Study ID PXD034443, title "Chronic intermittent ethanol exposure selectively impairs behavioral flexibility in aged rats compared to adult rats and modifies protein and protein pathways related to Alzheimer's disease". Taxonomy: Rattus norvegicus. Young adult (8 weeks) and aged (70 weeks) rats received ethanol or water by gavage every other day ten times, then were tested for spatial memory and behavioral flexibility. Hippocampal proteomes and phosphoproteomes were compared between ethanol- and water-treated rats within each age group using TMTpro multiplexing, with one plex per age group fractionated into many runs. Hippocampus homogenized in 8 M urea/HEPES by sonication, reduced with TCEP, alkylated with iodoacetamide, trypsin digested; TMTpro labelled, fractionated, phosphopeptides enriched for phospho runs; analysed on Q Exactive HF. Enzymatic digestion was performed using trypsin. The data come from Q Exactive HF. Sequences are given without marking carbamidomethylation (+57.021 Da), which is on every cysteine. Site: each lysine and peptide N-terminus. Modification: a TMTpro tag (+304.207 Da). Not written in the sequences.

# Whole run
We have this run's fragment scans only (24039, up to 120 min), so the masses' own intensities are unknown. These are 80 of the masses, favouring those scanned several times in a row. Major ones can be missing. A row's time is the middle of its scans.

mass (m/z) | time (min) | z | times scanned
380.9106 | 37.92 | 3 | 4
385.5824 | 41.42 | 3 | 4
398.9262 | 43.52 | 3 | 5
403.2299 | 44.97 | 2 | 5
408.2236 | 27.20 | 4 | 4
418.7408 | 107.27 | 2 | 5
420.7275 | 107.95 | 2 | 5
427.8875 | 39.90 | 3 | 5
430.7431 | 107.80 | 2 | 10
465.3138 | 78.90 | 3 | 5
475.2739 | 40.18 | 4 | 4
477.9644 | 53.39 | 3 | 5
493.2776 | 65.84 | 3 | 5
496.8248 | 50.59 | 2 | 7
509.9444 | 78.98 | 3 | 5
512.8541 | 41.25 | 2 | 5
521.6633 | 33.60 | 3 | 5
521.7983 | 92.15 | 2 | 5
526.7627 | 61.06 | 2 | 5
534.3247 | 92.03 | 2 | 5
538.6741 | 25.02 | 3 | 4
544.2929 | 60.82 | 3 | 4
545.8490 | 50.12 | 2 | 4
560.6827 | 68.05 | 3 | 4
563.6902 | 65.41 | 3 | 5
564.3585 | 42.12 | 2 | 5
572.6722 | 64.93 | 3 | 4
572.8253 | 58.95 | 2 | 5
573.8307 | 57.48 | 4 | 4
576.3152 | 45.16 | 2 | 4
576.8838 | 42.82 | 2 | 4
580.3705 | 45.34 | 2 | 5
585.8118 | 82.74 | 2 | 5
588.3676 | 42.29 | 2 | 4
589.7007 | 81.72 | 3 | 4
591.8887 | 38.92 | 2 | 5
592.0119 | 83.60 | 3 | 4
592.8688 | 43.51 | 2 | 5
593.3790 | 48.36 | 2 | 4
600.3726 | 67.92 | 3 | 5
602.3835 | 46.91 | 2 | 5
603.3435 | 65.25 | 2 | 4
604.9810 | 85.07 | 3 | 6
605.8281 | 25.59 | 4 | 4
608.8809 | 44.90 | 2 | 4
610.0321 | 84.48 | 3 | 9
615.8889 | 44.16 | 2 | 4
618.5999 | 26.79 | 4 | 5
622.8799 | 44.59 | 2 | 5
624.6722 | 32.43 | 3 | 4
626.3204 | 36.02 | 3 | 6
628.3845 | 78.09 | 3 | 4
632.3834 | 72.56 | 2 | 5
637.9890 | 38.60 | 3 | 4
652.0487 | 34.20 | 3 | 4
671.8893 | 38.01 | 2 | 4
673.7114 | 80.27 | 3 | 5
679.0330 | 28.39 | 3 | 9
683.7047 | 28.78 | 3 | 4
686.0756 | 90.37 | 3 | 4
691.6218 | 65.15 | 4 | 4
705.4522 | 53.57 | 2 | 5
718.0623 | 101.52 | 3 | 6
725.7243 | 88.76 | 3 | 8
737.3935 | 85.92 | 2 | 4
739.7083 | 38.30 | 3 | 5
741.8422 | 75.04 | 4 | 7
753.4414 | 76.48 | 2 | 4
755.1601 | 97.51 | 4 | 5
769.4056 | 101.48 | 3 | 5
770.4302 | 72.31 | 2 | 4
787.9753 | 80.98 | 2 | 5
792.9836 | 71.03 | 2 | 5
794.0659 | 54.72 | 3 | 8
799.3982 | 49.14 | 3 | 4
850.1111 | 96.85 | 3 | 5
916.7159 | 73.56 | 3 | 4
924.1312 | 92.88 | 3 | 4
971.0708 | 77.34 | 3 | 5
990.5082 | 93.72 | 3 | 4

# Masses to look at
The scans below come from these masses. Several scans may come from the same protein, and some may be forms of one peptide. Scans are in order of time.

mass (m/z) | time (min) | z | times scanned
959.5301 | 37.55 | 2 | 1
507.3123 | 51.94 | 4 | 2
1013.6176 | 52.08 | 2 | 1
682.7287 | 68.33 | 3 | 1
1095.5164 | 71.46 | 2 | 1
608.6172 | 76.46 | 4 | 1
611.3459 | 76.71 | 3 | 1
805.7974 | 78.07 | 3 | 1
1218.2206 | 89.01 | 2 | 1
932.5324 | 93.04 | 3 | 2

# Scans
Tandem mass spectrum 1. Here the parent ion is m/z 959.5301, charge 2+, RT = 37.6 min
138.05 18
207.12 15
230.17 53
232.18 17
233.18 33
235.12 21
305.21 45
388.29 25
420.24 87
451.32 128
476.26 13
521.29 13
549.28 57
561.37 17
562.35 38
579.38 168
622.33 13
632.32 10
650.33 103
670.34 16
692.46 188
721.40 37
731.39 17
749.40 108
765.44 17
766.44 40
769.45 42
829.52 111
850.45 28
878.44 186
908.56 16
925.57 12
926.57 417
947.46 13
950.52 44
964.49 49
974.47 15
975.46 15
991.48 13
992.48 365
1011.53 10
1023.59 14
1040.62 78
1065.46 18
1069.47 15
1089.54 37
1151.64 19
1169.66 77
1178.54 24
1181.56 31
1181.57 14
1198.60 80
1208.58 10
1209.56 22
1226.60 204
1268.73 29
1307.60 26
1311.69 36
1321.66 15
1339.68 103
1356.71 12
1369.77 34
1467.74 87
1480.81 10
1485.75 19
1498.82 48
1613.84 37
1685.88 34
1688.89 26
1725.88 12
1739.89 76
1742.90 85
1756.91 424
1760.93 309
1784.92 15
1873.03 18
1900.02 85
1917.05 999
Leading candidate: DETVENPHLQK
Match confidence: very high, 99%
Protein: Protein SCAI (Scai, A0A8I6GB80)
Fragment annotation: 207.12 -> int PH-CO, 235.12 -> int PH, 305.21 -> intact tag, 420.24 -> b1, 451.32 -> y1, 476.26 -> int PHLQ, 521.29 -> a2, 549.28 -> b2, 561.37 -> y2-H2O, 562.35 -> y2-NH3, 579.38 -> y2, 622.33 -> a3, 632.32 -> b3-H2O, 650.33 -> b3, 670.34 -> b9^2, 692.46 -> y3, 721.40 -> a4, 731.39 -> b4-H2O, 749.40 -> b4, 829.52 -> y4, 850.45 -> a5, 878.44 -> b5, 926.57 -> y5, 950.52 -> precursor-H2O^2, 964.49 -> a6, 974.47 -> b6-H2O, 975.46 -> b6-NH3, 992.48 -> b6, 1023.59 -> y6-NH3, 1040.62 -> y6, 1089.54 -> b7, 1151.64 -> y7-H2O, 1169.66 -> y7, 1198.60 -> a8, 1208.58 -> b8-H2O, 1209.56 -> b8-NH3, 1226.60 -> b8, 1268.73 -> y8, 1321.66 -> b9-H2O, 1339.68 -> b9, 1369.77 -> y9, 1467.74 -> b10, 1480.81 -> y10-H2O, 1498.82 -> y10

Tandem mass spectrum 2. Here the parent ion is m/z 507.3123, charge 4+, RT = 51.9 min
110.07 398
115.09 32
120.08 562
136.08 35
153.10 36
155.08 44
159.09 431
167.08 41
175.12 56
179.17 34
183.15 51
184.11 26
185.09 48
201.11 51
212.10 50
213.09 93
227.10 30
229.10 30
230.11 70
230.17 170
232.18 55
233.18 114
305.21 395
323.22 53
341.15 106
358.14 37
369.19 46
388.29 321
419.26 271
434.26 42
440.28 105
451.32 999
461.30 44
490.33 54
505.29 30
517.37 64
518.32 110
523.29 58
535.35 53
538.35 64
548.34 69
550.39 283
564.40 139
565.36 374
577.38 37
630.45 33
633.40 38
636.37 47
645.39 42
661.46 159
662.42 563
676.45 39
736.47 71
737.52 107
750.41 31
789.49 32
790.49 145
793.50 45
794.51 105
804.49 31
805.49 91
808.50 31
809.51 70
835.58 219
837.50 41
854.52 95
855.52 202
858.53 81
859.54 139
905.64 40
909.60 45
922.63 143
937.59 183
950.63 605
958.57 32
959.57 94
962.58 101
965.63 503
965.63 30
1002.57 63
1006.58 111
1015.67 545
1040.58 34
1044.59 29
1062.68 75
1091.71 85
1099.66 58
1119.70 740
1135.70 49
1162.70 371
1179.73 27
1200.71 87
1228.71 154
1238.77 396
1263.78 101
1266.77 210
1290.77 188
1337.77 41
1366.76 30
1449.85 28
Leading candidate: NVKPDQWVK
Match confidence: very high, 99%
Protein: Aminopeptidase (Npepps, F1M9V7)
Fragment annotation: 159.09 -> immonium W, 305.21 -> intact tag, 341.15 -> int PDQ, 419.26 -> b1, 451.32 -> y1, 490.33 -> a2, 518.32 -> b2, 550.39 -> y2, 645.39 -> int KPD, 736.47 -> y3, 804.49 -> y8^2, 922.63 -> a3, 950.63 -> b3, 1162.70 -> b5, 1290.77 -> b6

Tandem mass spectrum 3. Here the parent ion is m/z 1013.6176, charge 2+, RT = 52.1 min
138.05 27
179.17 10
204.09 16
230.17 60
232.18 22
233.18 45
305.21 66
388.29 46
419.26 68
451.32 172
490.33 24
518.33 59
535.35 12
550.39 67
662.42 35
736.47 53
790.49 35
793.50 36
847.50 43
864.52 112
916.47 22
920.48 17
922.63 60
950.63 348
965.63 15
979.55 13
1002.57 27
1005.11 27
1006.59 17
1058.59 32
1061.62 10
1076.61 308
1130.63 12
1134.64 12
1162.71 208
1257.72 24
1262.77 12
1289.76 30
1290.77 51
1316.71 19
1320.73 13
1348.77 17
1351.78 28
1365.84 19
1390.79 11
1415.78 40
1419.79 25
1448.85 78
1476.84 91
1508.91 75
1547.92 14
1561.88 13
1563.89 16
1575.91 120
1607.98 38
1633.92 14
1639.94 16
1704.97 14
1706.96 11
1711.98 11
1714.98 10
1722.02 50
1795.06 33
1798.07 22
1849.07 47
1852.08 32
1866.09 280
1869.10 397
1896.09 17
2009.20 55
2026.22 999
Same neutral mass as scan 2, in a different charge state and at about the same time. The peaks in common include that scan's b1, b2, b3, b5, b6, y1, y2 and y3.
Leading candidate: NVKPDQWVK
Match confidence: very high, 99%
Protein: Aminopeptidase (Npepps, F1M9V7)
Fragment annotation: 305.21 -> intact tag, 419.26 -> b1, 451.32 -> y1, 490.33 -> a2, 518.33 -> b2, 550.39 -> y2, 736.47 -> y3, 847.50 -> y4-NH3, 864.52 -> y4, 922.63 -> a3, 950.63 -> b3, 979.55 -> y5, 1005.11 -> precursor-NH3^2, 1058.59 -> y6-H2O, 1076.61 -> y6, 1162.71 -> b5, 1262.77 -> a6, 1290.77 -> b6, 1448.85 -> a7, 1476.84 -> b7, 1508.91 -> y7, 1547.92 -> a8, 1575.91 -> b8, 1607.98 -> y8, 2026.22 -> precursor

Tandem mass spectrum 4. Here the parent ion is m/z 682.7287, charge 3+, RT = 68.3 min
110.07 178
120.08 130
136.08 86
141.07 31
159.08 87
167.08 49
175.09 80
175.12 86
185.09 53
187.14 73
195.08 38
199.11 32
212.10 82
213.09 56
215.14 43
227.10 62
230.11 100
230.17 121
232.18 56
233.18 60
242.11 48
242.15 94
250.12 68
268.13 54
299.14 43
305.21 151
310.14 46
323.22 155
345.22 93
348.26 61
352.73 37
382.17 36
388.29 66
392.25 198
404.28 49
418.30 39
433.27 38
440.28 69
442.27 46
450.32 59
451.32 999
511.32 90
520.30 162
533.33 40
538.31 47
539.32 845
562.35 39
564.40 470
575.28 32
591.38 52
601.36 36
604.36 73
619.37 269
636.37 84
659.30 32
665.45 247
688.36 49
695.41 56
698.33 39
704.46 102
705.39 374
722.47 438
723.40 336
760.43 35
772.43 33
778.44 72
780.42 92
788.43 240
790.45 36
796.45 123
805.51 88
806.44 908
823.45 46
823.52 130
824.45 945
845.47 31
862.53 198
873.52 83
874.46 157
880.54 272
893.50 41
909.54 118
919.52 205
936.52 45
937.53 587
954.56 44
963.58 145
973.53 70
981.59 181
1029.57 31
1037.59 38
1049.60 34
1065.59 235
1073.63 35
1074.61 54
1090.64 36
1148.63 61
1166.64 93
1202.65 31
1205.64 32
Leading candidate: SFPSTLQTGTGTLK
Match confidence: very high, 99%
Protein: Aminopeptidase (Npepps, F1M9V7)
Fragment annotation: 120.08 -> immonium F, 141.07 -> int TG-H2O, 159.08 -> int TG, 167.08 -> int PS-H2O, 185.09 -> int PS, 187.14 -> int TL-CO, 212.10 -> int QT-H2O, 215.14 -> int TL, 230.11 -> int QT, 242.15 -> int LQ, 305.21 -> intact tag, 352.73 -> y4-H2O^2, 392.25 -> b1, 451.32 -> y1, 511.32 -> a2, 539.32 -> b2, 564.40 -> y2, 636.37 -> b3, 665.45 -> y3, 695.41 -> a4, 704.46 -> y4-H2O, 705.39 -> b4-H2O, 722.47 -> y4, 723.40 -> b4, 796.45 -> a5, 805.51 -> y5-H2O, 806.44 -> b5-H2O, 823.52 -> y5, 824.45 -> b5, 862.53 -> y6-H2O, 880.54 -> y6, 909.54 -> a6, 919.52 -> b6-H2O, 937.53 -> b6, 963.58 -> y7-H2O, 981.59 -> y7, 1037.59 -> a7, 1065.59 -> b7, 1148.63 -> b8-H2O, 1166.64 -> b8, 1205.64 -> b9-H2O

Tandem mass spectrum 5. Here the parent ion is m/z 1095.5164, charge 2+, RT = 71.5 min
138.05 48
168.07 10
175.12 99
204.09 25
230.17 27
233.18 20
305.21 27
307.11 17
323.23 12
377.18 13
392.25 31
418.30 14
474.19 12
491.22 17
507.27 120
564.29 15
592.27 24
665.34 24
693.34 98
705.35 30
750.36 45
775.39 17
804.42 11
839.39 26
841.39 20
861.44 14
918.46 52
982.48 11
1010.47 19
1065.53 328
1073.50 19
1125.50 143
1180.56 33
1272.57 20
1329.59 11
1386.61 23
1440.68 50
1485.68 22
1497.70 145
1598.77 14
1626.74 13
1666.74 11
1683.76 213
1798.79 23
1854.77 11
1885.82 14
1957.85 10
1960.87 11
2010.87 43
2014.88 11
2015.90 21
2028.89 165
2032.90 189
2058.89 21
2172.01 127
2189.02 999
Leading candidate: SDGEGPYDFGGVLTNSN[Deamidated]R
Match confidence: high, 95%
Protein: Protein SCAI (Scai, A0A8I6GB80)
Fragment annotation: 175.12 -> y1, 305.21 -> intact tag, 377.18 -> y3, 392.25 -> b1, 474.19 -> y4-NH3, 491.22 -> y4, 507.27 -> b2, 564.29 -> b3, 592.27 -> y5, 665.34 -> a4, 693.34 -> b4, 705.35 -> y6, 750.36 -> b5, 804.42 -> y7, 861.44 -> y8, 918.46 -> y9, 982.48 -> a7, 1010.47 -> b7, 1065.53 -> y10, 1125.50 -> b8, 1180.56 -> y11, 1272.57 -> b9, 1329.59 -> b10, 1386.61 -> b11, 1440.68 -> y13, 1485.68 -> b12, 1497.70 -> y14, 1598.77 -> b13, 1626.74 -> y15, 1666.74 -> y16-NH3, 1683.76 -> y16, 1798.79 -> y17, 2015.90 -> b17

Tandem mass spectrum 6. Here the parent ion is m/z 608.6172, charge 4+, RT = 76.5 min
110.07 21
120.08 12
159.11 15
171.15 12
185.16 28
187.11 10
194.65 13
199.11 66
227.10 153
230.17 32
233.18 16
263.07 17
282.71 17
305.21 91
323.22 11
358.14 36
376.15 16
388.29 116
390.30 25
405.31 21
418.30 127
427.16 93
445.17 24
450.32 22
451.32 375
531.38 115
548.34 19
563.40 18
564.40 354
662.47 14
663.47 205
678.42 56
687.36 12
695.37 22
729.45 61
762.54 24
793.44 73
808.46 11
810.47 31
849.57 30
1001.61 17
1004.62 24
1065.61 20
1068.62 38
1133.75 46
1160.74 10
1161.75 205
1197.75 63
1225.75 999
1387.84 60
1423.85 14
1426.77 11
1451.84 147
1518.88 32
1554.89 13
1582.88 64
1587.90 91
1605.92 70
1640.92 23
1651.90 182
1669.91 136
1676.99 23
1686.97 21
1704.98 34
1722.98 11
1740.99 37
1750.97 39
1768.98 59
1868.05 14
Leading candidate: ILM[Oxidation]DKPEMSVVLK
Match confidence: very high, 99%
Protein: Aminopeptidase (Npepps, F1M9V7)
Fragment annotation: 159.11 -> int SV-CO, 187.11 -> int SV, 199.11 -> int PE-CO, 227.10 -> int PE, 263.07 -> int M[Oxidation]D, 282.71 -> y2^2, 305.21 -> intact tag, 358.14 -> int PEM, 376.15 -> int LM[Oxidation]D, 390.30 -> a1, 418.30 -> b1, 445.17 -> int PEMS, 451.32 -> y1, 531.38 -> b2, 548.34 -> int DK, 564.40 -> y2, 663.47 -> y3, 678.42 -> b3, 695.37 -> int M[Oxidation]DK, 729.45 -> b4-CH4SO, 762.54 -> y4, 793.44 -> b4, 808.46 -> int LM[Oxidation]DK, 849.57 -> y5, 1161.75 -> b5-CH4SO, 1197.75 -> a5, 1225.75 -> b5, 1387.84 -> b7-CH4SO, 1423.85 -> a7, 1451.84 -> b7, 1518.88 -> b8-CH4SO, 1554.89 -> a8, 1582.88 -> b8, 1605.92 -> b9-CH4SO, 1651.90 -> b9-H2O, 1669.91 -> b9, 1704.98 -> b10-CH4SO, 1740.99 -> a10, 1750.97 -> b10-H2O, 1768.98 -> b10, 1868.05 -> b11

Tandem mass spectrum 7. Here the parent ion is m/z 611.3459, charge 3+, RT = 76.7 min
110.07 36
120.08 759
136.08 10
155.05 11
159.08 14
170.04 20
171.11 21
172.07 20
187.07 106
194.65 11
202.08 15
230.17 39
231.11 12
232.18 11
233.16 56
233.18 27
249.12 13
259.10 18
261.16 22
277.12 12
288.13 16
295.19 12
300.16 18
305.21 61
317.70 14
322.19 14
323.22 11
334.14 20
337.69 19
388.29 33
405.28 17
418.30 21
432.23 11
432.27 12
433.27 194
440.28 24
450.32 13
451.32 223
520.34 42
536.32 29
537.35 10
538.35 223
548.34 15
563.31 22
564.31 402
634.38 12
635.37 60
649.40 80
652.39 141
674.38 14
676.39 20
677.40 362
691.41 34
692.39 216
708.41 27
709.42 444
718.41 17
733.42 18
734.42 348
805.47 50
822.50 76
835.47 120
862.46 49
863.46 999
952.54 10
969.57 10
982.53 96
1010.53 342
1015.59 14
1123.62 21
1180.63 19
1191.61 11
Leading candidate: QMIGEFLGNSK
Match confidence: very high, 99%
Protein: IQ motif and SEC7 domain-containing protein 3 (Iqsec3, Q76M68)
Fragment annotation: 120.08 -> immonium F, 159.08 -> int GE-CO, 171.11 -> int IG, 172.07 -> int GN, 187.07 -> int GE, 202.08 -> int NS, 233.16 -> int FL-CO, 249.12 -> int EF-CO, 259.10 -> int GNS, 261.16 -> int FL, 277.12 -> int EF, 300.16 -> int IGE, 305.21 -> intact tag, 317.70 -> y3-H2O^2, 334.14 -> int GEF, 405.28 -> a1, 433.27 -> b1, 451.32 -> y1, 520.34 -> y2-H2O, 536.32 -> a2, 538.35 -> y2, 564.31 -> b2, 634.38 -> y3-H2O, 635.37 -> y3-NH3, 649.40 -> a3, 652.39 -> y3, 677.40 -> b3, 691.41 -> y4-H2O, 692.39 -> y4-NH3, 709.42 -> y4, 734.42 -> b4, 805.47 -> y5-NH3, 822.50 -> y5, 835.47 -> a5, 863.46 -> b5, 952.54 -> y6-NH3, 969.57 -> y6, 982.53 -> a6, 1010.53 -> b6, 1123.62 -> b7, 1180.63 -> b8

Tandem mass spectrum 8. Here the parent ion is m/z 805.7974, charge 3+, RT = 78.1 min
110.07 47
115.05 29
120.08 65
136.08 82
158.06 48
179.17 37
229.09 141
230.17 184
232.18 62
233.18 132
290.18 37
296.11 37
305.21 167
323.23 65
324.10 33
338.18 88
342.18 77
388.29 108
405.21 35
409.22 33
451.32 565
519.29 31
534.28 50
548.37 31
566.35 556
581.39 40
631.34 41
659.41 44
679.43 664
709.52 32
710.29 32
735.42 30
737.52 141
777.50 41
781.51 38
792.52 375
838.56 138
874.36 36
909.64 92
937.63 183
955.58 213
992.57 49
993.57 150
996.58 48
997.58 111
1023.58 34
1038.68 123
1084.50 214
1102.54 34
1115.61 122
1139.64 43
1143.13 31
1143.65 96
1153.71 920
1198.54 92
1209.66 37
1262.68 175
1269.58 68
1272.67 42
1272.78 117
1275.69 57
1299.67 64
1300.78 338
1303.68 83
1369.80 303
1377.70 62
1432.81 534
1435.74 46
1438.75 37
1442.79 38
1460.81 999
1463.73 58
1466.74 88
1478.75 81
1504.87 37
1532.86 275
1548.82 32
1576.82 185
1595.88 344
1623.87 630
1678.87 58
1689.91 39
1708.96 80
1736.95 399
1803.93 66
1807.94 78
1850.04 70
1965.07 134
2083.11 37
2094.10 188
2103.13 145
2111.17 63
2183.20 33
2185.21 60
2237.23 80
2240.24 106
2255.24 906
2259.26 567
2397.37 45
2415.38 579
Leading candidate: KTVTDFCYLLDK
Match confidence: very high, 99%
Protein: Protein SCAI (Scai, A0A8I6GB80)
Fragment annotation: 120.08 -> immonium F, 136.08 -> immonium Y, 296.11 -> int CY-CO, 305.21 -> intact tag, 324.10 -> int CY, 451.32 -> y1, 566.35 -> y2, 679.43 -> y3, 709.52 -> a1, 737.52 -> b1, 792.52 -> y4, 838.56 -> b2, 909.64 -> a3, 937.63 -> b3, 955.58 -> y5, 1038.68 -> b4, 1115.61 -> y6, 1153.71 -> b5, 1262.68 -> y7, 1272.78 -> a6, 1300.78 -> b6, 1377.70 -> y8, 1432.81 -> a7, 1442.79 -> b7-H2O, 1460.81 -> b7, 1478.75 -> y9, 1595.88 -> a8, 1623.87 -> b8, 1678.87 -> y11, 1708.96 -> a9, 1736.95 -> b9, 1850.04 -> b10, 1965.07 -> b11, 2415.38 -> precursor

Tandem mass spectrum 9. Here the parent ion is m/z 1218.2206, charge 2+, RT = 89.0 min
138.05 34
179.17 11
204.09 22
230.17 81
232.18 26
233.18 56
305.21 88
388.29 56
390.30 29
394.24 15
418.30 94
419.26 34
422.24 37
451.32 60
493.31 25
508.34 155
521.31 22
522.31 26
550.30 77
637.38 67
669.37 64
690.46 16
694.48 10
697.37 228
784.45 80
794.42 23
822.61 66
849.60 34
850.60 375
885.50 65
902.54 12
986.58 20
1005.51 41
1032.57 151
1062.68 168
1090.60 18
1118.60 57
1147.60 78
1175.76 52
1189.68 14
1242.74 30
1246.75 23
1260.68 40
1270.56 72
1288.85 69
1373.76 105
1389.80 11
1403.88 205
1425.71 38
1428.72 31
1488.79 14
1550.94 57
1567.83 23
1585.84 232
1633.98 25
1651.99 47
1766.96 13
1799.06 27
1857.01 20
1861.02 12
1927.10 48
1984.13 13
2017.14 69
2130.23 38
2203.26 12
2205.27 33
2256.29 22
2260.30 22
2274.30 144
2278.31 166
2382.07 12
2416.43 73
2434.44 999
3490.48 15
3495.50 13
Leading candidate: LKPDLLDFTFEGK
Match confidence: very high, 99%
Protein: Aminopeptidase (Npepps, F1M9V7)
Fragment annotation: 305.21 -> intact tag, 390.30 -> a1, 418.30 -> b1, 451.32 -> y1, 508.34 -> y2, 637.38 -> y3, 784.45 -> y4, 822.61 -> a2, 850.60 -> b2, 885.50 -> y5, 1032.57 -> y6, 1062.68 -> b4, 1147.60 -> y7, 1175.76 -> b5, 1260.68 -> y8, 1288.85 -> b6, 1373.76 -> y9, 1403.88 -> b7, 1488.79 -> y10, 1550.94 -> b8, 1567.83 -> y11-H2O, 1585.84 -> y11, 1633.98 -> b9-H2O, 1651.99 -> b9, 1799.06 -> b10

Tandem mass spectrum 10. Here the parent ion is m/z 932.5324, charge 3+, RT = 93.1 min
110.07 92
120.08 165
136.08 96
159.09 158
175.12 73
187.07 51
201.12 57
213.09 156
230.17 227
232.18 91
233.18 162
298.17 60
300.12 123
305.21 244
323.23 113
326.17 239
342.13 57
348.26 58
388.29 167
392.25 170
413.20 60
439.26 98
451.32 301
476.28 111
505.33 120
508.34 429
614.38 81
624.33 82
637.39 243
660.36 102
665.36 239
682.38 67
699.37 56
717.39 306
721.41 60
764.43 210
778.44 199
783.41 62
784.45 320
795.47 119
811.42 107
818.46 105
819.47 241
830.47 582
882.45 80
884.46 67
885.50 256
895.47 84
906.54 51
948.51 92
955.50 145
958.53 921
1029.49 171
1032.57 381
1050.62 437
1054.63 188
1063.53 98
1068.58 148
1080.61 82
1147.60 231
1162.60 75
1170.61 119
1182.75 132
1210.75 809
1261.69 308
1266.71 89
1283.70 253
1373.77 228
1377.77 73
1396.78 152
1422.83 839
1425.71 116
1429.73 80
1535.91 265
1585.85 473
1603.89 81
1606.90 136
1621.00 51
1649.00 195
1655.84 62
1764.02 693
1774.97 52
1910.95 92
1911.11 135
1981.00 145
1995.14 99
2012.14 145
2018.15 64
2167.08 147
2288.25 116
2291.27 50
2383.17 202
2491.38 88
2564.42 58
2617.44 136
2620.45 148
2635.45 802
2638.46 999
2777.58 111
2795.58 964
Relative to scan 9, this peptide measures about 360.15 Da heavier. Recurring here: scan 9's y2, y3, y4, y5, y6, y7, y9 and y11. Shifted by that mass: scan 9's b1 to 778.44 (b4 here), b2 to 1210.75 (b5 here), b4 to 1422.83 (b7 here), b5 to 1535.91 (b8 here), b6 to 1649.00 (b9 here).
Leading candidate: SLCLKPDLLDFTFEGK
Match confidence: very high, 99%
Protein: Aminopeptidase (Npepps, F1M9V7)
Fragment annotation: 120.08 -> immonium F, 305.21 -> intact tag, 326.17 -> int PDL, 392.25 -> b1, 439.26 -> int PDLL, 451.32 -> y1, 505.33 -> b2, 508.34 -> y2, 637.39 -> y3, 665.36 -> b3, 764.43 -> y14^3, 778.44 -> b4, 784.45 -> y4, 885.50 -> y5, 1032.57 -> y6, 1147.60 -> y7, 1182.75 -> a5, 1210.75 -> b5, 1373.77 -> y9, 1422.83 -> b7, 1535.91 -> b8, 1585.85 -> y11, 1621.00 -> a9, 1649.00 -> b9, 1764.02 -> b10, 1911.11 -> b11, 2012.14 -> b12, 2018.15 -> y12, 2288.25 -> b14, 2291.27 -> y14, 2795.58 -> precursor

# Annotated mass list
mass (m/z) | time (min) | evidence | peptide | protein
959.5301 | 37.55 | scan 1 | DETVENPHLQK | Scai
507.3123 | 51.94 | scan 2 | NVKPDQWVK | Npepps
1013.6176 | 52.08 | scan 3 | NVKPDQWVK | Npepps
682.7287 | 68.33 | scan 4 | SFPSTLQTGTGTLK | Npepps
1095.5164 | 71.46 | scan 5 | SDGEGPYDFGGVLTNSN[Deamidated]R | Scai
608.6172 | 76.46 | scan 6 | ILM[Oxidation]DKPEMSVVLK | Npepps
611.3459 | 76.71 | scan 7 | QMIGEFLGNSK | Iqsec3
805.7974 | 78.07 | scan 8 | KTVTDFCYLLDK | Scai
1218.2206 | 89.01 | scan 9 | LKPDLLDFTFEGK | Npepps
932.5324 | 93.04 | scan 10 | SLCLKPDLLDFTFEGK | Npepps

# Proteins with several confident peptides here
- Scans 1, 5 and 8: 3 peptides of Protein SCAI (Scai, A0A8I6GB80). These scans cover residues 58-69, 379-396 and 574-584 of its 607 residues.
- Scans 2, 3, 4, 6, 9 and 10: 5 peptides of Aminopeptidase (Npepps, F1M9V7). These scans cover residues 65-80, 133-146 and 560-581 of its 920 residues.